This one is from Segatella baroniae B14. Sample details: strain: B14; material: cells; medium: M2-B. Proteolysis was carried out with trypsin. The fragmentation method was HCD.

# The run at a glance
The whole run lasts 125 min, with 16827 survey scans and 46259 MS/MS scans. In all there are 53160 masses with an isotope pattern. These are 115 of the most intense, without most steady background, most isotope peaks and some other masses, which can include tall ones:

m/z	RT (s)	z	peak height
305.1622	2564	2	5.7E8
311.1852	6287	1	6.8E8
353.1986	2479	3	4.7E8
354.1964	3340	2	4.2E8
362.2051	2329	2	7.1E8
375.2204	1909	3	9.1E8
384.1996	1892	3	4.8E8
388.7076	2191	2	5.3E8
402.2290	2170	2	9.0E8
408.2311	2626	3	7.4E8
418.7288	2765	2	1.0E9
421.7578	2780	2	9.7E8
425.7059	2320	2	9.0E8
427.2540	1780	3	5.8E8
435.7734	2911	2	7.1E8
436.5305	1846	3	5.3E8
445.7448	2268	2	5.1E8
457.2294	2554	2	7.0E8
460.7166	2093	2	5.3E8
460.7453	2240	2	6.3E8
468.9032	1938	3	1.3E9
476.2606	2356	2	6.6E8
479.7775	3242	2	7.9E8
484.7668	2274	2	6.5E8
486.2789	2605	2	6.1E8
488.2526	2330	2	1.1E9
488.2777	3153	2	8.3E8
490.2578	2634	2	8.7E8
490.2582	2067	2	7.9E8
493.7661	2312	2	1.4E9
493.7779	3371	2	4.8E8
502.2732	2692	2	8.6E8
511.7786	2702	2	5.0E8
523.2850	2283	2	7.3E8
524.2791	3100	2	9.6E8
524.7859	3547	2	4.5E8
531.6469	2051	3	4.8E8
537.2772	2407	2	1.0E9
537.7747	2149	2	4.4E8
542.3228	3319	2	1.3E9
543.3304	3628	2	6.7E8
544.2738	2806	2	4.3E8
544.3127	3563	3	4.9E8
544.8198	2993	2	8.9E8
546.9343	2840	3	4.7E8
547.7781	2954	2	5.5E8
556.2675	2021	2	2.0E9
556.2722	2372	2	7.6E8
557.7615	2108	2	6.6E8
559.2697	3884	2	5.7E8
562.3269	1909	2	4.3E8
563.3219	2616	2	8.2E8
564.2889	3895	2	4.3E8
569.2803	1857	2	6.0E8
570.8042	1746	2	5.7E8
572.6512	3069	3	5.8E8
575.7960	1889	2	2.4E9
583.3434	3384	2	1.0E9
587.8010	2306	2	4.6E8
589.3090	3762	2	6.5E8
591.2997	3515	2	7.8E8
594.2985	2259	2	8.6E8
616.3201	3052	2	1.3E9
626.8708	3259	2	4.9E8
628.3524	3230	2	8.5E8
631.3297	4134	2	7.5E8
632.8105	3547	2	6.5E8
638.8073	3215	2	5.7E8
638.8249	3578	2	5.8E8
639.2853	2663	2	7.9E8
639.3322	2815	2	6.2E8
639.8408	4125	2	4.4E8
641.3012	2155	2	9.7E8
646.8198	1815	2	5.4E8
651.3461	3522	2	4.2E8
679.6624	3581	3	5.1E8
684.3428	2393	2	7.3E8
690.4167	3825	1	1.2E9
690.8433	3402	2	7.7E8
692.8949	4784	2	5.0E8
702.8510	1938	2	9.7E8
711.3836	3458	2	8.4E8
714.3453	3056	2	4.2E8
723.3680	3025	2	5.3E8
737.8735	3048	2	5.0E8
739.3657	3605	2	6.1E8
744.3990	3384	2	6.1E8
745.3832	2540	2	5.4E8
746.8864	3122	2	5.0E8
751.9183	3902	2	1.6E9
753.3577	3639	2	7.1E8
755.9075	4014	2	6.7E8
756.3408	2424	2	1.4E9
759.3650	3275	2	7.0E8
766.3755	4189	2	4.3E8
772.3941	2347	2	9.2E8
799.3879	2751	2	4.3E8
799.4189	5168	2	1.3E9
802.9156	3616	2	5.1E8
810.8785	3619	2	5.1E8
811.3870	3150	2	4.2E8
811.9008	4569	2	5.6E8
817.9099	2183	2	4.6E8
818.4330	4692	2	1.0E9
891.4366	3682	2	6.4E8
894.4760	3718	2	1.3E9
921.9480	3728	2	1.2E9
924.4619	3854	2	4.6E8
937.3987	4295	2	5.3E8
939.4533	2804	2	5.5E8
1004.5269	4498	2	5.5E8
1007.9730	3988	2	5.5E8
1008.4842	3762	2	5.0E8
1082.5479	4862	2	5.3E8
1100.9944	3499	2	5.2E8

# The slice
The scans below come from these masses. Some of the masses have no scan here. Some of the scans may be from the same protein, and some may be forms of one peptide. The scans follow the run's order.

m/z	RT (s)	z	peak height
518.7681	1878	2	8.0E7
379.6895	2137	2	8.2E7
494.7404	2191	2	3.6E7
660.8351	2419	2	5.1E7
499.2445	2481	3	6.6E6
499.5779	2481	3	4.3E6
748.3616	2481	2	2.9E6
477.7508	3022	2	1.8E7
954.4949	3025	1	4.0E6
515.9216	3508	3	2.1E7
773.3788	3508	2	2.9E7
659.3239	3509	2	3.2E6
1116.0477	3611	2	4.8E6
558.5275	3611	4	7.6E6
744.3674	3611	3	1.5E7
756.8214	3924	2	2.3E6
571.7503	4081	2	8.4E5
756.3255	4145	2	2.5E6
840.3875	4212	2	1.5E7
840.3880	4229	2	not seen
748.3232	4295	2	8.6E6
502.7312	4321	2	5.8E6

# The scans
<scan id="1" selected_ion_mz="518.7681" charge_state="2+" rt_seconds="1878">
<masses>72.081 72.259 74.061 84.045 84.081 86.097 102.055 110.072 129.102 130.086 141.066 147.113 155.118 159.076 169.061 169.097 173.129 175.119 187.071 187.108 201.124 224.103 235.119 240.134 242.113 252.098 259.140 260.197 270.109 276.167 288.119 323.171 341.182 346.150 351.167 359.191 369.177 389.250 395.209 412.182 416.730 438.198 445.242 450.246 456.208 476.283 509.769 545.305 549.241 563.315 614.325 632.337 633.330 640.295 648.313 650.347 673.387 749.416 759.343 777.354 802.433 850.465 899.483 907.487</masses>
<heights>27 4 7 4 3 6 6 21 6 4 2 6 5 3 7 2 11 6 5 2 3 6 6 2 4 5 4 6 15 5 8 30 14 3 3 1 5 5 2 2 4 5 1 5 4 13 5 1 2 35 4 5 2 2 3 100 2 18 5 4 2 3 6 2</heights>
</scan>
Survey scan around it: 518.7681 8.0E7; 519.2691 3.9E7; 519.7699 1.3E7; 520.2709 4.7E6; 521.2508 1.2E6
Peptide call: EGTVSSSITR (confidence 99%)
Source protein: Alpha amylase, catalytic domain protein (PBR_0328, D8DXX9, Segatella baroniae)
Marked peaks: y1 = 175.12, y2 = 276.17, y3 = 389.25, y4 = 476.28, y5 = 563.32, y6 = 650.35, y7 = 749.42, y8 = 850.47, y9 = 907.49, b2 = 187.07, b3 = 288.12, y2-NH3 = 259.14, y5-H2O = 545.31, y6-H2O = 632.34, y8-H2O++ = 416.73, y9-H2O++ = 445.24, b2-H2O = 169.06, b3-H2O = 270.11, b4-H2O = 369.18, b5-H2O = 456.21, a1 = 102.06, a2 = 159.08, internal VS-H2O = 169.10, internal TV-CO = 173.13, internal VS = 187.11, internal TV = 201.12, imm. V = 72.08, imm. T = 74.06, imm. E-H2O = 84.05, imm. L/I = 86.10

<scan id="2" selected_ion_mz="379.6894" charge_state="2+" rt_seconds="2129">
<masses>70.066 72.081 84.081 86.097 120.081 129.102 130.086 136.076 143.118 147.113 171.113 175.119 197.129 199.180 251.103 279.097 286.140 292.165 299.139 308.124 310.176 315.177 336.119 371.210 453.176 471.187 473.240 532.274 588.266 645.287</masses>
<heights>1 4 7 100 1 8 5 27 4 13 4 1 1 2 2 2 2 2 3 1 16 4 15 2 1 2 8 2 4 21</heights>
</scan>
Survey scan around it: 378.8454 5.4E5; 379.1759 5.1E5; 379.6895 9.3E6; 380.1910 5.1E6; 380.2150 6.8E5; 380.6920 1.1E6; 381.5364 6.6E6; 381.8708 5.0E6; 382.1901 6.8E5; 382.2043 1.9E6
Peptide call: IGDDNPK (confidence 65%)
Source protein: Tetratricopeptide repeat domain protein (PBR_0797, D8E0H2, Segatella baroniae), if the peptide is right
Marked peaks: y1 = 147.11, y4 = 473.24, y5 = 588.27, y6 = 645.29, b2 = 171.11, b3 = 286.14, y1-H2O = 129.10, y1-NH3 = 130.09, a2 = 143.12, imm. P = 70.07, imm. K-NH3 = 84.08, imm. L/I = 86.10

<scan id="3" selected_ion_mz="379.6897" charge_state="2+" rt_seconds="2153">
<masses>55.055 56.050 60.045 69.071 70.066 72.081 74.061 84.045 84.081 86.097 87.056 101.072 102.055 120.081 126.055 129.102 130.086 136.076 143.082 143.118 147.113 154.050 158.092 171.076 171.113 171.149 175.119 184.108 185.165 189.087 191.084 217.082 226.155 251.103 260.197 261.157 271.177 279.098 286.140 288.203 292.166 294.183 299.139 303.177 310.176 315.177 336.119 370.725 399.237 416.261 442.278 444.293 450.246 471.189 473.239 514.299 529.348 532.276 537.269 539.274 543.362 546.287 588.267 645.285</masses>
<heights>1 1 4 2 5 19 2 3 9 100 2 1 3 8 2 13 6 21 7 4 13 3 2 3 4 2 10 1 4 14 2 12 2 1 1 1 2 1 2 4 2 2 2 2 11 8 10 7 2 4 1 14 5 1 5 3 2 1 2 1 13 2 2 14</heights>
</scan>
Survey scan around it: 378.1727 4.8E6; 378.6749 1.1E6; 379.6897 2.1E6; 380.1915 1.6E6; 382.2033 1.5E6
Peptide call: IGDDNPK (confidence 50%)
Source protein: Tetratricopeptide repeat domain protein (PBR_0797, D8E0H2, Segatella baroniae), if the peptide is right
Marked peaks: y1 = 147.11, y4 = 473.24, y5 = 588.27, y6 = 645.29, b2 = 171.11, b3 = 286.14, y1-H2O = 129.10, y1-NH3 = 130.09, y2-H2O = 226.16, a2 = 143.12, imm. P = 70.07, imm. K-NH3 = 84.08, imm. L/I = 86.10, imm. N = 87.06

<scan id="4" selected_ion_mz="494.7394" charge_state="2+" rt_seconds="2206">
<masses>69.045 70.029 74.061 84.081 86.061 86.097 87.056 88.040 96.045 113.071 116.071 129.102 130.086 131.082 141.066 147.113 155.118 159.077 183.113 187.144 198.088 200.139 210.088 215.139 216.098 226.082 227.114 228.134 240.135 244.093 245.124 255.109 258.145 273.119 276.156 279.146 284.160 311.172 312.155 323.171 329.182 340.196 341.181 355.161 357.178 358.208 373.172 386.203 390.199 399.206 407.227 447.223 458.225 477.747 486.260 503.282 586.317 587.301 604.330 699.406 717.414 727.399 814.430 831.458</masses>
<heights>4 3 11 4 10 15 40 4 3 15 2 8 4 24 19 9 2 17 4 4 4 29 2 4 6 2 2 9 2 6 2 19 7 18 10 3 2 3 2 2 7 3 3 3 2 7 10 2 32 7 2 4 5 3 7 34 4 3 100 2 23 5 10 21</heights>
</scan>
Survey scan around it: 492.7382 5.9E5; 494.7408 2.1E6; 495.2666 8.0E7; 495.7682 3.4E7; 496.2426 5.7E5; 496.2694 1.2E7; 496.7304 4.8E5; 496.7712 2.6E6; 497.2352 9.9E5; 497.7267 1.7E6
Peptide call: STTGYFANK (confidence 90%)
Source protein: Alpha amylase, catalytic domain protein (PBR_0328, D8DXX9, Segatella baroniae)
Marked peaks: y1 = 147.11, y4++ = 240.14, y1-H2O = 129.10, y1-NH3 = 130.09, imm. T = 74.06, imm. K-NH3 = 84.08, imm. N = 87.06
Probably mixed in: GTNITLNEK (2+), giving b2 = 159.08, b3 = 273.12, y2 = 276.16, b4 = 386.20, y3 = 390.20, y4 = 503.28, y5 = 604.33, y6 = 717.41, y7 = 831.46

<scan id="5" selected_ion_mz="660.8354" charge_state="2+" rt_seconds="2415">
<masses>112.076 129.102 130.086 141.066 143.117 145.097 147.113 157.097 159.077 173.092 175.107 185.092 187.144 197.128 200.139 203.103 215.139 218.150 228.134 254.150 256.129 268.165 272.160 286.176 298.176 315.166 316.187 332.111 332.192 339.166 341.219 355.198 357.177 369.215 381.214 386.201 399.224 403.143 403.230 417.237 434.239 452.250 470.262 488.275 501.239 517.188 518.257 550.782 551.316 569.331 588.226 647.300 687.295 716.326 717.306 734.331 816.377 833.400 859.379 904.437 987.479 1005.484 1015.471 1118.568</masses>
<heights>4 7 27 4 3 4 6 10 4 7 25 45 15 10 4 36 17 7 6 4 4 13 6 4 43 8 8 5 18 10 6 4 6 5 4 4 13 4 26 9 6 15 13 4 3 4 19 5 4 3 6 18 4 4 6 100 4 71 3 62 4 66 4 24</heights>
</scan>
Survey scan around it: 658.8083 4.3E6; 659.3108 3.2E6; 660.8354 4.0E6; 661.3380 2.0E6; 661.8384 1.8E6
Peptide call: TTLTAVSEDANAK (confidence 99%)
Source protein: Alpha amylase, catalytic domain protein (PBR_0328, D8DXX9, Segatella baroniae)
Marked peaks: y1 = 147.11, y2 = 218.15, y3 = 332.19, y4 = 403.23, y5 = 518.26, y6 = 647.30, y7 = 734.33, y8 = 833.40, y9 = 904.44, y10 = 1005.48, y11 = 1118.57, b2 = 203.10, b3 = 316.19, b4 = 417.24, b5 = 488.28, y1-H2O = 129.10, y1-NH3 = 130.09, y2-H2O = 200.14, y3-NH3 = 315.17, y4-NH3 = 386.20, y7-H2O = 716.33, y7-NH3 = 717.31, y8-NH3 = 816.38, y10-H2O = 987.48, y11-H2O++ = 550.78, b2-H2O = 185.09, b3-H2O = 298.18, b4-H2O = 399.22, b5-H2O = 470.26, b6-H2O = 569.33, a2 = 175.11, internal TA-CO = 145.10, internal TA = 173.09, internal TL-CO = 187.14, internal TL-H2O = 197.13, internal TL = 215.14, internal TAV-H2O = 254.15, internal LTA-H2O = 268.17, internal TAV = 272.16, internal LTA = 286.18, internal SED = 332.11, internal SEDA = 403.14

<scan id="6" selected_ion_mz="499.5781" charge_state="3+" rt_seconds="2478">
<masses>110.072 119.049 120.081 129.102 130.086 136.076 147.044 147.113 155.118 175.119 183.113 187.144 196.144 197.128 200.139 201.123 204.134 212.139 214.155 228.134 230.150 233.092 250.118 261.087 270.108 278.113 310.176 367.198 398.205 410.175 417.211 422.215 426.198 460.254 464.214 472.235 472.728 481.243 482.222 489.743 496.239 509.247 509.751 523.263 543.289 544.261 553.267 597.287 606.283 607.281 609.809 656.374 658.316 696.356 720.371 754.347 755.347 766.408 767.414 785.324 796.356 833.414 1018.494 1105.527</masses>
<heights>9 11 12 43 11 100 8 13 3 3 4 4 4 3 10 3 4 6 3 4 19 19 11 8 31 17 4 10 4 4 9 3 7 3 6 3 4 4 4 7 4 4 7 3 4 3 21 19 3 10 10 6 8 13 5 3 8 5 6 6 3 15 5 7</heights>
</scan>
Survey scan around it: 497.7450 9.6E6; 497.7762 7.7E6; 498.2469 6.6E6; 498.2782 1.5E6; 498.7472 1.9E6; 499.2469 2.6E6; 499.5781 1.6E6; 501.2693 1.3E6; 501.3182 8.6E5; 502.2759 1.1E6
Peptide call: YNLSGQHVTEGYK isolated at M+1 (confidence 99%)
Source protein: Alpha amylase, catalytic domain protein (PBR_0328, D8DXX9, Segatella baroniae)
Marked peaks: y1 = 147.11, y2 = 310.18, y3 = 367.20, y4 = 496.24, y5 = 597.29, y6 = 696.36, y7 = 833.41, y7++ = 417.21, y8++ = 481.24, y9 = 1018.49, y9++ = 509.75, y10 = 1105.53, y10++ = 553.27, y11++ = 609.81, b2 = 278.11, y1-H2O = 129.10, y1-NH3 = 130.09, y8-H2O++ = 472.24, y8-NH3++ = 472.73, y10-H2O++ = 544.26, y12-NH3++ = 658.32, b2-NH3 = 261.09, a2 = 250.12, internal LS-H2O = 183.11, internal NL-CO = 200.14, internal LS = 201.12, internal NL = 228.13, internal SGQH = 410.18, internal GQHV = 422.22, imm. H = 110.07, imm. Y = 136.08

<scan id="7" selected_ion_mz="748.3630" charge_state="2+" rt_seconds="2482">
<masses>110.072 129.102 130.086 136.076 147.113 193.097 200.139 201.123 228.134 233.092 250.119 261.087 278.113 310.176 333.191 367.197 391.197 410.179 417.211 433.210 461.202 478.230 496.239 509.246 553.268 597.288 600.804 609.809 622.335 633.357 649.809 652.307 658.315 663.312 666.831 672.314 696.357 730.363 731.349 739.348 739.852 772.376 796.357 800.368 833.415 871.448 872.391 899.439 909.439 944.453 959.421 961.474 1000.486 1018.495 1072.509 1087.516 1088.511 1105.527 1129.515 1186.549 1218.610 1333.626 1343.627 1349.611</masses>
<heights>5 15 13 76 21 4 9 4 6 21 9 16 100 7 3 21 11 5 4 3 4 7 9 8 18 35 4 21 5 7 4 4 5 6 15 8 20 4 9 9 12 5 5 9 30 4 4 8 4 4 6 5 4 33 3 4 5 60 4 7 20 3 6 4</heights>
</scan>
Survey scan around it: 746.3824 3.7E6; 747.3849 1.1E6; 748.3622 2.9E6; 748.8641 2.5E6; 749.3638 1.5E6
Peptide call: YNLSGQHVTEGYK (confidence 99%)
Source protein: Alpha amylase, catalytic domain protein (PBR_0328, D8DXX9, Segatella baroniae)
Marked peaks: y1 = 147.11, y2 = 310.18, y3 = 367.20, y4 = 496.24, y5 = 597.29, y6 = 696.36, y7 = 833.42, y7++ = 417.21, y8 = 961.47, y9 = 1018.50, y10 = 1105.53, y10++ = 553.27, y11 = 1218.61, y11++ = 609.81, y12++ = 666.83, b2 = 278.11, b3 = 391.20, b4 = 478.23, b6 = 663.31, b7 = 800.37, b8 = 899.44, b9 = 1000.49, b11 = 1186.55, b12 = 1349.61, y1-H2O = 129.10, y1-NH3 = 130.09, y8-NH3 = 944.45, y10-H2O = 1087.52, y11-H2O++ = 600.80, y12-NH3++ = 658.32, b2-NH3 = 261.09, b4-NH3 = 461.20, a2 = 250.12, a7 = 772.38, prec-NH3++ = 739.85, internal NL-CO = 200.14, internal LS = 201.12, internal NL = 228.13, internal SGQH = 410.18, imm. H = 110.07, imm. Y = 136.08, y10-H2O isotope = 1088.51

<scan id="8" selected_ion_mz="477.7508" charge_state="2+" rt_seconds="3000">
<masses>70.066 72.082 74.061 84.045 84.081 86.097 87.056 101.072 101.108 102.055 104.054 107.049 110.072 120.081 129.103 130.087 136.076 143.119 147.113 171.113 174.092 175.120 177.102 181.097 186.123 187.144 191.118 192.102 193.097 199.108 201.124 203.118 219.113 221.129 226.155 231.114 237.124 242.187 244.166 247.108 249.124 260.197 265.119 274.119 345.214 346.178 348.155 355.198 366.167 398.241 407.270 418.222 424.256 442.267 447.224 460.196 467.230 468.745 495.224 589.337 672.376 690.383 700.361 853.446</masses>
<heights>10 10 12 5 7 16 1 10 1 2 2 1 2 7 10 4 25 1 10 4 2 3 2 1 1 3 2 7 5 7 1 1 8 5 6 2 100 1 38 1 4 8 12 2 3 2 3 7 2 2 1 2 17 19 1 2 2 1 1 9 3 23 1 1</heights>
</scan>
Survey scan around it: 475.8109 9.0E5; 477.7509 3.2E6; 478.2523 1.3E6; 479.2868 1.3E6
Peptide call: TYTFPTPK (confidence 99%)
Source protein: Alpha amylase, catalytic domain protein (PBR_0328, D8DXX9, Segatella baroniae)
Marked peaks: y1 = 147.11, y2 = 244.17, y3 = 345.21, y4 = 442.27, y5 = 589.34, y6 = 690.38, y7 = 853.45, b2 = 265.12, b3 = 366.17, y1-H2O = 129.10, y1-NH3 = 130.09, y2-H2O = 226.16, y4-H2O = 424.26, y6-H2O = 672.38, y7-H2O++ = 418.22, b2-H2O = 247.11, b3-H2O = 348.16, b4-H2O = 495.22, a1 = 74.06, a2 = 237.12, prec-H2O++ = 468.75, internal PT-CO = 171.11, internal PT-H2O = 181.10, internal PT = 199.11, internal TF-CO = 221.13, internal TF-H2O = 231.11, internal TF = 249.12, internal TFP = 346.18, internal TFPT = 447.22, imm. P = 70.07, imm. K-NH3 = 84.08, imm. K = 101.11, imm. F = 120.08, imm. Y = 136.08

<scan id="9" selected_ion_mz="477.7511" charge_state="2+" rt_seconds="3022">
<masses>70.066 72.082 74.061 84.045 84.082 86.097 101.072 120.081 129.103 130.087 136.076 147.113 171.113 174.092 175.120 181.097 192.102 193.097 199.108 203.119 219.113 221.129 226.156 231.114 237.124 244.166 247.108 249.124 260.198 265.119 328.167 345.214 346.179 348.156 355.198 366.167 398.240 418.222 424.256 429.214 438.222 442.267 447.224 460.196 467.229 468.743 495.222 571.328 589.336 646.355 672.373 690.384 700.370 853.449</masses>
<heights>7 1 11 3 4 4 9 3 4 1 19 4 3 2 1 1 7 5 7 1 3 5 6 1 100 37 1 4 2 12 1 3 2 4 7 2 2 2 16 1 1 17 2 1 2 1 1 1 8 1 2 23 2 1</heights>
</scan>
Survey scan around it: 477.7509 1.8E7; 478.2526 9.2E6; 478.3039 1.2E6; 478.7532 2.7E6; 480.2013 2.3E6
Same precursor as scan 8 and at about the same time. The peaks in common include scan 8's b3, y1, y2, y3, y4, y5, y6 and y7.
Peptide call: TYTFPTPK (confidence 99%)
Source protein: Alpha amylase, catalytic domain protein (PBR_0328, D8DXX9, Segatella baroniae)
Marked peaks: y1 = 147.11, y2 = 244.17, y3 = 345.21, y4 = 442.27, y5 = 589.34, y6 = 690.38, y7 = 853.45, b2 = 265.12, b3 = 366.17, y1-H2O = 129.10, y1-NH3 = 130.09, y2-H2O = 226.16, y4-H2O = 424.26, y5-H2O = 571.33, y6-H2O = 672.37, y7-H2O++ = 418.22, b2-H2O = 247.11, b3-H2O = 348.16, b4-H2O = 495.22, a1 = 74.06, a2 = 237.12, prec-H2O++ = 468.74, internal PT-CO = 171.11, internal PT-H2O = 181.10, internal PT = 199.11, internal TF-CO = 221.13, internal TF-H2O = 231.11, internal TF = 249.12, internal TFP-H2O = 328.17, internal TFP = 346.18, internal TFPT = 447.22, imm. P = 70.07, imm. K-NH3 = 84.08, imm. F = 120.08, imm. Y = 136.08

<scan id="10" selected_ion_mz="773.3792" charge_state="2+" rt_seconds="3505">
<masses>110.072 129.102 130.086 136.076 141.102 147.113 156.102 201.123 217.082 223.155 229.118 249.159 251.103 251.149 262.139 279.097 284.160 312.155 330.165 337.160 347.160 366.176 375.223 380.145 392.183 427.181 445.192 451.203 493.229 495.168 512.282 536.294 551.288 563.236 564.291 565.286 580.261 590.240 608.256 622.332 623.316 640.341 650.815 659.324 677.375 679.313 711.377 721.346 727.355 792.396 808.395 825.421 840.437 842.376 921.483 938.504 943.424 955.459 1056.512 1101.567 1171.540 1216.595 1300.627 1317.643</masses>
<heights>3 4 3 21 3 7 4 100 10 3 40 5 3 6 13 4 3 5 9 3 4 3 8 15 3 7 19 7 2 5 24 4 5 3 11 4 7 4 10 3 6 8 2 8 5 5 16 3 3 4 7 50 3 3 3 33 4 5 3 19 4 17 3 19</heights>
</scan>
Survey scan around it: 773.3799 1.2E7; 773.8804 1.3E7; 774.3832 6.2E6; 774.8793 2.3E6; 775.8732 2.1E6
Peptide call: DITDYINAQHIDK (confidence 99%)
Source protein: Dipeptidyl-peptidase (PBR_0035, D8DXK2, Segatella baroniae)
Marked peaks: y1 = 147.11, y2 = 262.14, y3 = 375.22, y4 = 512.28, y5 = 640.34, y6 = 711.38, y7 = 825.42, y8 = 938.50, y9 = 1101.57, y9++ = 551.29, y10 = 1216.60, y11 = 1317.64, y11++ = 659.32, b2 = 229.12, b3 = 330.17, b4 = 445.19, b5 = 608.26, b6 = 721.35, b10 = 1171.54, y1-H2O = 129.10, y1-NH3 = 130.09, y5-H2O = 622.33, y5-NH3 = 623.32, y7-NH3 = 808.40, y8-NH3 = 921.48, y11-NH3 = 1300.63, y11-NH3++ = 650.82, b3-H2O = 312.16, b4-H2O = 427.18, b5-H2O = 590.24, a2 = 201.12, a5 = 580.26, internal TD = 217.08, internal HI-CO = 223.16, internal DY-CO = 251.10, internal HI = 251.15, internal DY = 279.10, internal AQH = 337.16, internal HID = 366.18, internal TDY = 380.15, internal DYI = 392.18, internal NAQH = 451.20, internal ITDY = 493.23, imm. H = 110.07, imm. Y = 136.08

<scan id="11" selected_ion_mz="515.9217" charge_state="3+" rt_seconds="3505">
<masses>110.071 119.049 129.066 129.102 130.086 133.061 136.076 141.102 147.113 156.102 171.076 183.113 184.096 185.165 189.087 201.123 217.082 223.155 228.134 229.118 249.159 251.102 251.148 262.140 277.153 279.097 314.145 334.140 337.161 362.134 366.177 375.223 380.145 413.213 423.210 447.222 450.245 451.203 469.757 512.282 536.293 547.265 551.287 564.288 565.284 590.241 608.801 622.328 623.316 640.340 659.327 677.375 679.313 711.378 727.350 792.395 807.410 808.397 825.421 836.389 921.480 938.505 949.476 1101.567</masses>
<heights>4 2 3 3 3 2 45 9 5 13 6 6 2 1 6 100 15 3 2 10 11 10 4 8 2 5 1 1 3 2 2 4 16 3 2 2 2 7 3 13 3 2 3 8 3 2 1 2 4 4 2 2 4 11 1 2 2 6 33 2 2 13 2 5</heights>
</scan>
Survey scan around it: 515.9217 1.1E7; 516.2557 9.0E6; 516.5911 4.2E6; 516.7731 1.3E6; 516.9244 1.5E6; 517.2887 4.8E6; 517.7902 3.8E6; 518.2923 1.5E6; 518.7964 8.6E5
The same neutral mass as scan 10, at another charge and at about the same time. Recurring here: scan 10's y4, y5, y6, y7, y8, y9, y9++ and y11++.
Peptide call: DITDYINAQHIDK (confidence 99%)
Source protein: Dipeptidyl-peptidase (PBR_0035, D8DXK2, Segatella baroniae)
Marked peaks: y1 = 147.11, y2 = 262.14, y3 = 375.22, y4 = 512.28, y5 = 640.34, y6 = 711.38, y7 = 825.42, y7++ = 413.21, y8 = 938.51, y8++ = 469.76, y9 = 1101.57, y9++ = 551.29, y10++ = 608.80, y11++ = 659.33, b2 = 229.12, y1-H2O = 129.10, y1-NH3 = 130.09, y5-H2O = 622.33, y5-NH3 = 623.32, y7-H2O = 807.41, y7-NH3 = 808.40, y8-NH3 = 921.48, b5-H2O = 590.24, a2 = 201.12, internal TD-CO = 189.09, internal TD = 217.08, internal HI-CO = 223.16, internal IN = 228.13, internal YI-CO = 249.16, internal DY-CO = 251.10, internal HI = 251.15, internal YI = 277.15, internal DY = 279.10, internal NAQ = 314.15, internal AQH = 337.16, internal TDY-H2O = 362.13, internal HID = 366.18, internal TDY = 380.15, internal AQHI = 450.25, internal NAQH = 451.20, imm. H = 110.07, imm. Y = 136.08

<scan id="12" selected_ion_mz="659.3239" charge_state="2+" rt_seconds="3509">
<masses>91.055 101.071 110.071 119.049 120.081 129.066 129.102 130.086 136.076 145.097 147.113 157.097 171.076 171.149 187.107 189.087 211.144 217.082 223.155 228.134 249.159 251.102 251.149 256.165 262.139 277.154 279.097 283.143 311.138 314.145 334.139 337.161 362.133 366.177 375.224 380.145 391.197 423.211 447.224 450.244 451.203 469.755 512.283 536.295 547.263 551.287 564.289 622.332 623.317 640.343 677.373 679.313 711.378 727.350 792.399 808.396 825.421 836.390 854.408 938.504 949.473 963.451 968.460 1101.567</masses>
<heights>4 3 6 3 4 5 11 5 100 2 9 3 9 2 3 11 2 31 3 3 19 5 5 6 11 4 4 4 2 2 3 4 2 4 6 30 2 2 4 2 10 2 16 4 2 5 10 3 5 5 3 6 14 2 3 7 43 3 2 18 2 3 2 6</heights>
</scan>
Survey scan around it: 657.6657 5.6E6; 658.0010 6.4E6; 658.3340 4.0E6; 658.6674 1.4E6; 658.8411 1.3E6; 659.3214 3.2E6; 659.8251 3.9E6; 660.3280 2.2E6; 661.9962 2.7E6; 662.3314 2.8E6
Against scan 11, the neutral mass is about 228.11 Da lighter. Recurring here: scan 11's y4, y5, y6, y7, y8, y8++, y9 and y9++.
Peptide call: TDYINAQHIDK (confidence 99%)
Source protein: Dipeptidyl-peptidase (PBR_0035, D8DXK2, Segatella baroniae)
Marked peaks: y1 = 147.11, y2 = 262.14, y3 = 375.22, y4 = 512.28, y5 = 640.34, y6 = 711.38, y7 = 825.42, y8 = 938.50, y8++ = 469.76, y9 = 1101.57, y9++ = 551.29, b2 = 217.08, b3 = 380.15, y1-H2O = 129.10, y1-NH3 = 130.09, y5-H2O = 622.33, y5-NH3 = 623.32, y7-NH3 = 808.40, b3-H2O = 362.13, a2 = 189.09, internal HI-CO = 223.16, internal IN = 228.13, internal YI-CO = 249.16, internal DY-CO = 251.10, internal HI = 251.15, internal YI = 277.15, internal DY = 279.10, internal NAQ = 314.15, internal AQH = 337.16, internal HID = 366.18, internal YIN = 391.20, internal AQHI = 450.24, internal NAQH = 451.20, imm. Q = 101.07, imm. H = 110.07, imm. Y = 136.08

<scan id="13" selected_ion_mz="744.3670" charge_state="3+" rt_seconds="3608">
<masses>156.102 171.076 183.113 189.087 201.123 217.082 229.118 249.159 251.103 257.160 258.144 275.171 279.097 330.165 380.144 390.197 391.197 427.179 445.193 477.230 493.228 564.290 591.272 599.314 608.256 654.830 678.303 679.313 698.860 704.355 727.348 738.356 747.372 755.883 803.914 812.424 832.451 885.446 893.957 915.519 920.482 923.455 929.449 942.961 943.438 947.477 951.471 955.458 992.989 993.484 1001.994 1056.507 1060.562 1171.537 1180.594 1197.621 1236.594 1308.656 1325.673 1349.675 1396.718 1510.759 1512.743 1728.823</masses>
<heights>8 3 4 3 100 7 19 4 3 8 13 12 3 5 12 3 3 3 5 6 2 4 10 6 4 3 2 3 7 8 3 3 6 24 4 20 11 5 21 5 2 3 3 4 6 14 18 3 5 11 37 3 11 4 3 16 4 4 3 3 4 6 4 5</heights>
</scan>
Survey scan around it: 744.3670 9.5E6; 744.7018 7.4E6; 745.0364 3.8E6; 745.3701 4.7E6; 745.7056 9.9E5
Compared with scan 10, the neutral mass is about 685.34 Da heavier. The peaks in common include that scan's b2, b3, b4, b5 and b10. Moved by the same mass: that scan's y1 to 832.45 (y7 here), y2 to 947.48 (y8 here), y3 to 1060.56 (y9 here), y4 to 1197.62 (y10 here), y5 to 1325.67 (y11 here).
Peptide call: DITDYINAQHIDKLNSDQK (confidence 99%)
Source protein: Dipeptidyl-peptidase (PBR_0035, D8DXK2, Segatella baroniae)
Marked peaks: y2 = 275.17, y3 = 390.20, y4 = 477.23, y5 = 591.27, y6 = 704.36, y7 = 832.45, y8 = 947.48, y9 = 1060.56, y10 = 1197.62, y10++ = 599.31, y11 = 1325.67, y12 = 1396.72, y12++ = 698.86, y13 = 1510.76, y13++ = 755.88, y14++ = 812.42, y15++ = 893.96, y16++ = 951.47, y17++ = 1001.99, b2 = 229.12, b3 = 330.17, b4 = 445.19, b5 = 608.26, b10 = 1171.54, y2-H2O = 257.16, y2-NH3 = 258.14, y10-NH3 = 1180.59, y11-NH3 = 1308.66, y11-NH3++ = 654.83, y13-NH3++ = 747.37, y14-NH3++ = 803.91, y15-NH3++ = 885.45, y16-NH3++ = 942.96, y17-H2O++ = 992.99, y17-NH3++ = 993.48, b4-H2O = 427.18, a2 = 201.12, internal TD-CO = 189.09, internal TD = 217.08, internal DY-CO = 251.10, internal DY = 279.10, internal TDY = 380.14, internal YIN = 391.20, internal ITDY = 493.23

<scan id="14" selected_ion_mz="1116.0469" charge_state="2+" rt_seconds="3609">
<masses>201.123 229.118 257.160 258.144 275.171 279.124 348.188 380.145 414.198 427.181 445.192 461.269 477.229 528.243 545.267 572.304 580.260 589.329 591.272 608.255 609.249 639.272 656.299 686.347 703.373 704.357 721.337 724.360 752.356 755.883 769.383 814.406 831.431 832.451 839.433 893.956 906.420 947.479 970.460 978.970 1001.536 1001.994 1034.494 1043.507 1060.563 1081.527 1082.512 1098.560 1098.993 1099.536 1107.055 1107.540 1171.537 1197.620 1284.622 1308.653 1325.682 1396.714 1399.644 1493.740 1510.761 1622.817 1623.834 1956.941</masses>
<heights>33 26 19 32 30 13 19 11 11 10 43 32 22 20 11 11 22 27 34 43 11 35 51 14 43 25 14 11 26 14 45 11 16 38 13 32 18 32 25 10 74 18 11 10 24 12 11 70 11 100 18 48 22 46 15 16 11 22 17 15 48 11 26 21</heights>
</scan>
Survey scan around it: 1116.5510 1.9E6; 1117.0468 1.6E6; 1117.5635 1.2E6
The same neutral mass as scan 13, at another charge and at about the same time. The peaks in common include that scan's y9, y10, y11, y12, y13, y13++, y15++ and y17++.
Peptide call: DITDYINAQHIDKLNSDQK (confidence 99%)
Source protein: Dipeptidyl-peptidase (PBR_0035, D8DXK2, Segatella baroniae)
Marked peaks: y2 = 275.17, y4 = 477.23, y5 = 591.27, y6 = 704.36, y7 = 832.45, y8 = 947.48, y9 = 1060.56, y10 = 1197.62, y11 = 1325.68, y12 = 1396.71, y13 = 1510.76, y13++ = 755.88, y14 = 1623.83, y15++ = 893.96, y17++ = 1001.99, b2 = 229.12, b4 = 445.19, b5 = 608.26, b6 = 721.34, b8 = 906.42, b10 = 1171.54, b11 = 1284.62, b12 = 1399.64, b17 = 1956.94, b17++ = 978.97, y2-H2O = 257.16, y2-NH3 = 258.14, y6-H2O = 686.35, y11-NH3 = 1308.65, y13-NH3 = 1493.74, b4-H2O = 427.18, b14-H2O = 1622.82, b17-NH3++ = 970.46, a2 = 201.12, a5 = 580.26, prec-NH3++ = 1107.54, internal TDY = 380.15

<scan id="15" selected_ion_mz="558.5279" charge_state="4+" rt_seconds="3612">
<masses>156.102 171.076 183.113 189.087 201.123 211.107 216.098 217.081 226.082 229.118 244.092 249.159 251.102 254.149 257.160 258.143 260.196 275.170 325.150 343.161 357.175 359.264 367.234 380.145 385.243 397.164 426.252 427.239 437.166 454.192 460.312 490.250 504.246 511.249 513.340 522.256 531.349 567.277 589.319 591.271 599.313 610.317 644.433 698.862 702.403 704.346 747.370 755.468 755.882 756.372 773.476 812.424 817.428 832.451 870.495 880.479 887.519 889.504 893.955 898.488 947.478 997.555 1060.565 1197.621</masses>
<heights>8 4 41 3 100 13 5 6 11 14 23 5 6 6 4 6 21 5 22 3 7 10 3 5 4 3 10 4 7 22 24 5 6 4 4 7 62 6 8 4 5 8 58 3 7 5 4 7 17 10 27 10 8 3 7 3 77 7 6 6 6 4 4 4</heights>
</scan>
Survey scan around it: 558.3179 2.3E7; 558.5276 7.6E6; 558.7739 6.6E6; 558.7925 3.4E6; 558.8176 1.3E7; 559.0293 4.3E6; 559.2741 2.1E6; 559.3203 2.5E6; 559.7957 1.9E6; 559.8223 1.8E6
The same neutral mass as scan 14, at another charge and at about the same time. The peaks in common include that scan's y2, y5, y7, y8, y9, y10, y13++ and y15++.
Peptide call: DITDYINAQHIDKLNSDQK (confidence 99%)
Source protein: Dipeptidyl-peptidase (PBR_0035, D8DXK2, Segatella baroniae)
Marked peaks: y2 = 275.17, y5 = 591.27, y7 = 832.45, y8 = 947.48, y9 = 1060.57, y10 = 1197.62, y10++ = 599.31, y12++ = 698.86, y13++ = 755.88, y14++ = 812.42, y15++ = 893.96, b2 = 229.12, y2-H2O = 257.16, y2-NH3 = 258.14, y13-NH3++ = 747.37, b2-H2O = 211.11, a2 = 201.12, internal TDY = 380.15

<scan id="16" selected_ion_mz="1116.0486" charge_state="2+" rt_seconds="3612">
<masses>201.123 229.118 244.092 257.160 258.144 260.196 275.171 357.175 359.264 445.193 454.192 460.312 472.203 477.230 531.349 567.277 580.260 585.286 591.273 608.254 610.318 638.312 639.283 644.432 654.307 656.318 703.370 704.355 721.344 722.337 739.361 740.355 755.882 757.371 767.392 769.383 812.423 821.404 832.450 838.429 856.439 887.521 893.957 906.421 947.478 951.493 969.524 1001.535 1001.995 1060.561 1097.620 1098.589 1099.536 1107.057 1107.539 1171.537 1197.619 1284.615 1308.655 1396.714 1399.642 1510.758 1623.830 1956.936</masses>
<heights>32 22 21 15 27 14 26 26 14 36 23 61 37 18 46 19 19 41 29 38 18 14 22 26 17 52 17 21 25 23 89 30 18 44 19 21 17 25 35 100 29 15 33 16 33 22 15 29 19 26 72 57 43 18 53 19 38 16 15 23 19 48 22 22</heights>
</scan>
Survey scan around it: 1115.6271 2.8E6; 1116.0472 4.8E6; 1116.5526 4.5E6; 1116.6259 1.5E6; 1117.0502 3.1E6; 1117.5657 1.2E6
Same neutral mass as scan 15, at another charge and at about the same time. Recurring here: that scan's y5, y7, y8, y9, y10, y13++, y14++ and y15++.
Peptide call: DITDYINAQHIDKLNSDQK (confidence 99%)
Source protein: Dipeptidyl-peptidase (PBR_0035, D8DXK2, Segatella baroniae)
Marked peaks: y2 = 275.17, y4 = 477.23, y5 = 591.27, y6 = 704.36, y7 = 832.45, y8 = 947.48, y9 = 1060.56, y10 = 1197.62, y12 = 1396.71, y13 = 1510.76, y13++ = 755.88, y14 = 1623.83, y14++ = 812.42, y15++ = 893.96, y17++ = 1002.00, b2 = 229.12, b4 = 445.19, b5 = 608.25, b6 = 721.34, b8 = 906.42, b10 = 1171.54, b11 = 1284.62, b12 = 1399.64, b17 = 1956.94, y2-H2O = 257.16, y2-NH3 = 258.14, y11-NH3 = 1308.66, a2 = 201.12, a5 = 580.26, prec-NH3++ = 1107.54, internal DQ = 244.09

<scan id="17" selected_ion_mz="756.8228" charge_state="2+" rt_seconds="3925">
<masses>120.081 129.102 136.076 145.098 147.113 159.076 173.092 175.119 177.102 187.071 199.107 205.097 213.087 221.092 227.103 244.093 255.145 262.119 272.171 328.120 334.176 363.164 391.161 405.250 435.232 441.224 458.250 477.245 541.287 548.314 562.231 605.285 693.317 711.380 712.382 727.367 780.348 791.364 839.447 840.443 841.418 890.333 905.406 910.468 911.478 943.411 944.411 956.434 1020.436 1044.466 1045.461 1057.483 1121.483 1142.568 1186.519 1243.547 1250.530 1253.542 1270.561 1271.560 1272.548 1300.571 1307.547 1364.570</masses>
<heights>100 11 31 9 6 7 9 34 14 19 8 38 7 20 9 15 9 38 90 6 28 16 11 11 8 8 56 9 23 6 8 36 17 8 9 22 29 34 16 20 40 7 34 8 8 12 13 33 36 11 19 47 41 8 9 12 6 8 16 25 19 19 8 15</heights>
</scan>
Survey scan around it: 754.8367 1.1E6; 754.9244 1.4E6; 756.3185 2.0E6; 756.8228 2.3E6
Peptide call: FGGETDNWM(ox)WPR isolated at M+1 (confidence 98%)
Source protein: Dipeptidyl-peptidase (PBR_0035, D8DXK2, Segatella baroniae)
Marked peaks: y1 = 175.12, y2 = 272.17, y3 = 458.25, y4 = 605.29, y5 = 791.36, y6 = 905.41, y7 = 1020.44, y8 = 1121.48, y9 = 1250.53, y10 = 1307.55, y11 = 1364.57, b2 = 205.10, b3 = 262.12, b4 = 391.16, y2-NH3 = 255.15, y3-NH3 = 441.22, y4-CH4SO = 541.29, y5-CH4SO = 727.37, y7-CH4SO = 956.43, y8-CH4SO = 1057.48, y10-CH4SO = 1243.55, y11-CH4SO = 1300.57, b8-NH3 = 890.33, a2 = 177.10, a4 = 363.16, internal GE-CO = 159.08, internal GE = 187.07, internal GGE = 244.09, imm. F = 120.08

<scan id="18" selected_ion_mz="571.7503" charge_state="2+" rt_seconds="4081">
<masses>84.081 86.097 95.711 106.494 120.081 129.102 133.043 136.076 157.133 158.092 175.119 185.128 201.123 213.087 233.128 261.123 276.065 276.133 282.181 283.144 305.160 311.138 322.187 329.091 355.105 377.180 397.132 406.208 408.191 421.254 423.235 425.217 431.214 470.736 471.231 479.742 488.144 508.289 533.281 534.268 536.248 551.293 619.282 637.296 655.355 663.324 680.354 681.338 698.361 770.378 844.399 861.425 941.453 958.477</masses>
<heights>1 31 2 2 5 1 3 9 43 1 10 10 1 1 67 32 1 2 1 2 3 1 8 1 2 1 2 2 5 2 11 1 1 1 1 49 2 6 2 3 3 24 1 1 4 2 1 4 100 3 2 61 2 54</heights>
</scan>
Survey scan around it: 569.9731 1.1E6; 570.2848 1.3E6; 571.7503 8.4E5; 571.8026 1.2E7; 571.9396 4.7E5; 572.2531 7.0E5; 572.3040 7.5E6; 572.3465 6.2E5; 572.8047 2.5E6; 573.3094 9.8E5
Peptide call: (pyro)-QTC(cam)DFSVFR (confidence 90%)
Source protein: Dipeptidyl-peptidase (PBR_0035, D8DXK2, Segatella baroniae)
Marked peaks: y1 = 175.12, y2 = 322.19, y3 = 421.25, y4 = 508.29, y5 = 655.36, y6 = 770.38, b2 = 213.09, b4 = 488.14, y1-NH3 = 158.09, y2-NH3 = 305.16, y6-NH3++ = 377.18, b3-H2O = 355.11, imm. F = 120.08, imm. C(cam) = 133.04

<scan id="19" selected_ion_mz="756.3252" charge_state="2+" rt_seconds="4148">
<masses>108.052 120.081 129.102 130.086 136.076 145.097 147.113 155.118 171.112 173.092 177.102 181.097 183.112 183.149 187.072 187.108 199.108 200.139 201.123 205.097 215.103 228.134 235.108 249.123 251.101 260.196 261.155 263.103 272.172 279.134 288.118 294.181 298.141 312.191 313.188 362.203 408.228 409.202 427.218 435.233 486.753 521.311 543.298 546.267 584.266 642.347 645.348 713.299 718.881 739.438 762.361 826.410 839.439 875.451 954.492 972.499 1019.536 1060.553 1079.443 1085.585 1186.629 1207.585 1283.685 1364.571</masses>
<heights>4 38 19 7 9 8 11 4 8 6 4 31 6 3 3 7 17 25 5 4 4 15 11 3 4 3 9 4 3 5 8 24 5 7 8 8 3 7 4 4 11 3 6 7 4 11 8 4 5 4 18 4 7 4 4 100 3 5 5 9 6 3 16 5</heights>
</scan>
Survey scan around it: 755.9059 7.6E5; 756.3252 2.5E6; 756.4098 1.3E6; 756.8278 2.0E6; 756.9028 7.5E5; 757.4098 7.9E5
Peptide call: FGGETDNWM(ox)WPR (confidence 85%)
Source protein: Dipeptidyl-peptidase (PBR_0035, D8DXK2, Segatella baroniae)
Marked peaks: y2 = 272.17, y11 = 1364.57, b2 = 205.10, a2 = 177.10, imm. F = 120.08
Probably mixed in: NLPTLPIGNSDELK (2+), giving y1 = 147.11, b2 = 228.13, y2 = 260.20, y7 = 762.36, y8 = 875.45, y9 = 972.50, y10 = 1085.59, y11 = 1186.63, y12 = 1283.69

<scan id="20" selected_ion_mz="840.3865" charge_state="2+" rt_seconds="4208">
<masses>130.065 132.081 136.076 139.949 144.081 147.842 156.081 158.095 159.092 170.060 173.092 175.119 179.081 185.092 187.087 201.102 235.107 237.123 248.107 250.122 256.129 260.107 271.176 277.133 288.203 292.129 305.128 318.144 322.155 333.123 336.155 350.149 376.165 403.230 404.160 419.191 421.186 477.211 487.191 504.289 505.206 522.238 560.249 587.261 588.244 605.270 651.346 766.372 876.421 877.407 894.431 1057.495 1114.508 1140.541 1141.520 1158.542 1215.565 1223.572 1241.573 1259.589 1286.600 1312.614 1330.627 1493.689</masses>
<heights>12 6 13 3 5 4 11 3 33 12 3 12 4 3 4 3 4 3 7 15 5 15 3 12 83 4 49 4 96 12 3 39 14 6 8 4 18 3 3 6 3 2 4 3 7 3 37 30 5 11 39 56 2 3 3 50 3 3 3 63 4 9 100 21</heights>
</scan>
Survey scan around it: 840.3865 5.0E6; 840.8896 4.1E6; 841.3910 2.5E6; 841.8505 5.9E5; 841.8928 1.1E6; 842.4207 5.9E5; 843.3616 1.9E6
Peptide call: WYATTYQDFTDLR (confidence 99%)
Source protein: Dipeptidyl-peptidase (PBR_0035, D8DXK2, Segatella baroniae)
Marked peaks: y1 = 175.12, y2 = 288.20, y3 = 403.23, y5 = 651.35, y6 = 766.37, y7 = 894.43, y8 = 1057.50, y9 = 1158.54, y10 = 1259.59, y11 = 1330.63, y12 = 1493.69, b2 = 350.15, b3 = 421.19, b4 = 522.24, y1-NH3 = 158.10, y2-NH3 = 271.18, y7-H2O = 876.42, y7-NH3 = 877.41, y9-H2O = 1140.54, y9-NH3 = 1141.52, y10-H2O = 1241.57, y11-H2O = 1312.61, b5-H2O = 605.27, a2 = 322.16, internal AT = 173.09, internal YA = 235.11, internal YQ = 292.13, internal YAT-H2O = 318.14, internal YAT = 336.16, imm. Y = 136.08, imm. W = 159.09

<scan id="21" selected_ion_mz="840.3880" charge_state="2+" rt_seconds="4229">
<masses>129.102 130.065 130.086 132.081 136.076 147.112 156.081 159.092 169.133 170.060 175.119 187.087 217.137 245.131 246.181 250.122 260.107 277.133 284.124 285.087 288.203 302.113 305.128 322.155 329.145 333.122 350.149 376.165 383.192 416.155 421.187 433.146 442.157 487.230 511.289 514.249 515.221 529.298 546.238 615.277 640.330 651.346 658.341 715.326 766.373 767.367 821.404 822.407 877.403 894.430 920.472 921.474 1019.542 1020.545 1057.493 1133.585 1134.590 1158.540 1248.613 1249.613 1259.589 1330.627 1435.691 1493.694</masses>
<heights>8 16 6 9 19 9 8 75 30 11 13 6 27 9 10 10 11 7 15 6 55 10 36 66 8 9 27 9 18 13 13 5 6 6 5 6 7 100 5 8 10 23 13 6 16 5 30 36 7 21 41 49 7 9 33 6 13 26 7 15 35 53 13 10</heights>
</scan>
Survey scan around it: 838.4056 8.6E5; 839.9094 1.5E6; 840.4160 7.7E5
Same precursor as scan 20 and at about the same time. Recurring here: that scan's y5, y6, y7, y8, y9, y10, y11 and y12.
Peptide call: WYATTYQDFTDLR (confidence 99%)
Source protein: Dipeptidyl-peptidase (PBR_0035, D8DXK2, Segatella baroniae)
Marked peaks: y1 = 175.12, y2 = 288.20, y5 = 651.35, y6 = 766.37, y7 = 894.43, y8 = 1057.49, y9 = 1158.54, y10 = 1259.59, y11 = 1330.63, y12 = 1493.69, b2 = 350.15, b3 = 421.19, y7-NH3 = 877.40, a2 = 322.16, imm. Y = 136.08, imm. W = 159.09
Probably mixed in: LMWDNVVYEPGEVK (2+), giving y1 = 147.11, b2 = 245.13, y2 = 246.18, y5 = 529.30, b4 = 546.24, y6 = 658.34, y7 = 821.40, y8 = 920.47, y9 = 1019.54, y10 = 1133.59, y11 = 1248.61

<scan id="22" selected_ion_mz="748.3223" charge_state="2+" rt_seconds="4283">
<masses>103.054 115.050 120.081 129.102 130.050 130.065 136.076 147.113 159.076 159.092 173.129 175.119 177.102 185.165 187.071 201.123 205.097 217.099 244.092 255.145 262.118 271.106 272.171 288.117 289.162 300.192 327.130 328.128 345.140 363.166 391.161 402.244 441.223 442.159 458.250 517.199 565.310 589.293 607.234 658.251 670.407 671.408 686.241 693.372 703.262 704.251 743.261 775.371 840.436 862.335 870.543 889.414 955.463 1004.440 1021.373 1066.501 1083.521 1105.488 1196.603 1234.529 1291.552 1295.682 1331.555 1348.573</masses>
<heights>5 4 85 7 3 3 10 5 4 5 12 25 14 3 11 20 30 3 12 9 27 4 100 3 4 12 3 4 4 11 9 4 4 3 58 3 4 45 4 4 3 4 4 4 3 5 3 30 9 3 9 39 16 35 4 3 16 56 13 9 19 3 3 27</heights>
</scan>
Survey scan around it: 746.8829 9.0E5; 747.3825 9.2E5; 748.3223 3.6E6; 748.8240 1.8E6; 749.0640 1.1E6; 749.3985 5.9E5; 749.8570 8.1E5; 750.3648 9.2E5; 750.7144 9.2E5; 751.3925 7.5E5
Compared with scan 19, the neutral mass is about 16.01 Da lighter. The peaks in common include scan 19's b2 and y2. Shifted by that mass: that scan's y11 to 1348.57.
Peptide call: FGGETDNWMWPR (confidence 99%)
Source protein: Dipeptidyl-peptidase (PBR_0035, D8DXK2, Segatella baroniae)
Marked peaks: y1 = 175.12, y2 = 272.17, y3 = 458.25, y4 = 589.29, y5 = 775.37, y6 = 889.41, y7 = 1004.44, y8 = 1105.49, y9 = 1234.53, y10 = 1291.55, y11 = 1348.57, b2 = 205.10, b3 = 262.12, b4 = 391.16, b6 = 607.23, y2-NH3 = 255.15, y3-NH3 = 441.22, y11-NH3 = 1331.56, b7-H2O = 703.26, b7-NH3 = 704.25, b9-NH3 = 1021.37, a2 = 177.10, a4 = 363.17, internal GG = 115.05, internal GE-CO = 159.08, internal GE = 187.07, internal GGE = 244.09, internal GET = 288.12, internal GGET = 345.14, imm. F = 120.08, imm. W = 159.09
Probably mixed in: SLVLQDFQYINR (2+), giving b2 = 201.12, y2 = 289.16, b3 = 300.19, y3 = 402.24, y4 = 565.31, y5 = 693.37, y6 = 840.44, y7 = 955.46, y8 = 1083.52, y9 = 1196.60, y10 = 1295.68

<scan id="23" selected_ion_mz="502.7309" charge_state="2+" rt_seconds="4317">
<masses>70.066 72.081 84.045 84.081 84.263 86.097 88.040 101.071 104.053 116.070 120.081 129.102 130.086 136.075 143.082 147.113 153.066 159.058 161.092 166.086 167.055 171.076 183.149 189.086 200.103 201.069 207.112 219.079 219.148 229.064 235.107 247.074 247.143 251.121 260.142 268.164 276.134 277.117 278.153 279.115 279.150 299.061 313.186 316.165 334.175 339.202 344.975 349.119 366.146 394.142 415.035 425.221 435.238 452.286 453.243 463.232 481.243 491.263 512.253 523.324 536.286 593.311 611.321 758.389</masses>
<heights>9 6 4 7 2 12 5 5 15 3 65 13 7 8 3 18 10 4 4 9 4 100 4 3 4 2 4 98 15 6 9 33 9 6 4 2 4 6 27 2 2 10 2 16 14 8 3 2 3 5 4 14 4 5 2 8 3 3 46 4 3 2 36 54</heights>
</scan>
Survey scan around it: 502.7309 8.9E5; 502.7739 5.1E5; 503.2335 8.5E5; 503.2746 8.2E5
Peptide call: DMFVSFMK (confidence 99%)
Source protein: Dipeptidyl-peptidase (PBR_0035, D8DXK2, Segatella baroniae)
Marked peaks: y1 = 147.11, y2 = 278.15, y3 = 425.22, y4 = 512.25, y5 = 611.32, y6 = 758.39, b2 = 247.07, b3 = 394.14, y1-H2O = 129.10, y1-NH3 = 130.09, y2-H2O = 260.14, y5-H2O = 593.31, b2-H2O = 229.06, a1 = 88.04, a2 = 219.08, a3 = 366.15, internal SF-CO = 207.11, internal FV-CO = 219.15, internal SF = 235.11, internal FV = 247.14, internal MF-CO = 251.12, internal MF = 279.12, internal FVS-H2O = 316.17, internal FVS = 334.18, internal FVSF = 481.24, imm. V = 72.08, imm. K-NH3 = 84.08, imm. M = 104.05, imm. F = 120.08

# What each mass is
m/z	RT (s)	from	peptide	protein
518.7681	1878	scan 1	EGTVSSSITR	Alpha amylase, catalytic domain protein (D8DXX9)
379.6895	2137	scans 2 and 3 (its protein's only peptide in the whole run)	IGDDNPK (uncertain)	Tetratricopeptide repeat domain protein (D8E0H2), if the peptide is right (rests on one peptide)
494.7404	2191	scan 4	STTGYFANK	Alpha amylase, catalytic domain protein (D8DXX9)
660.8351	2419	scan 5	TTLTAVSEDANAK	Alpha amylase, catalytic domain protein (D8DXX9)
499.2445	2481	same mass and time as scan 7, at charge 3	YNLSGQHVTEGYK	Alpha amylase, catalytic domain protein (D8DXX9)
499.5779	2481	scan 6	YNLSGQHVTEGYK isolated at M+1	Alpha amylase, catalytic domain protein (D8DXX9)
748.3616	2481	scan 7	YNLSGQHVTEGYK	Alpha amylase, catalytic domain protein (D8DXX9)
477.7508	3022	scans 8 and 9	TYTFPTPK	Alpha amylase, catalytic domain protein (D8DXX9)
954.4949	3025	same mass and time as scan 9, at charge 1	TYTFPTPK	Alpha amylase, catalytic domain protein (D8DXX9)
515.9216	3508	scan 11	DITDYINAQHIDK	Dipeptidyl-peptidase (D8DXK2)
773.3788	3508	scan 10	DITDYINAQHIDK	Dipeptidyl-peptidase (D8DXK2)
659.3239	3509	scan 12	TDYINAQHIDK	Dipeptidyl-peptidase (D8DXK2)
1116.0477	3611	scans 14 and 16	DITDYINAQHIDKLNSDQK	Dipeptidyl-peptidase (D8DXK2)
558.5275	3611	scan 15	DITDYINAQHIDKLNSDQK	Dipeptidyl-peptidase (D8DXK2)
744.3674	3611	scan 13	DITDYINAQHIDKLNSDQK	Dipeptidyl-peptidase (D8DXK2)
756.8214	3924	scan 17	FGGETDNWM(ox)WPR isolated at M+1	Dipeptidyl-peptidase (D8DXK2)
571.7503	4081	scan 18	(pyro)-QTC(cam)DFSVFR	Dipeptidyl-peptidase (D8DXK2)
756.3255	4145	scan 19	FGGETDNWM(ox)WPR	Dipeptidyl-peptidase (D8DXK2)
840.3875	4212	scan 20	WYATTYQDFTDLR	Dipeptidyl-peptidase (D8DXK2)
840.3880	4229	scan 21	WYATTYQDFTDLR	Dipeptidyl-peptidase (D8DXK2)
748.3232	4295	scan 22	FGGETDNWMWPR	Dipeptidyl-peptidase (D8DXK2)
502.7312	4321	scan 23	DMFVSFMK	Dipeptidyl-peptidase (D8DXK2)

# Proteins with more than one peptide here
- Scans 1, 4, 5, 6, 7, 8 and 9: 5 peptides of Alpha amylase, catalytic domain protein (PBR_0328, D8DXX9, Segatella baroniae). These scans cover residues 370-378, 437-449, 491-508 and 643-655 of its 668 residues.
- Scans 10, 11, 12, 13, 14, 15, 16, 17, 18, 19, 20, 21, 22 and 23: 7 peptides of Dipeptidyl-peptidase (PBR_0035, D8DXK2, Segatella baroniae). These scans cover residues 122-129, 133-151, 186-198 and 210-230 of its 711 residues.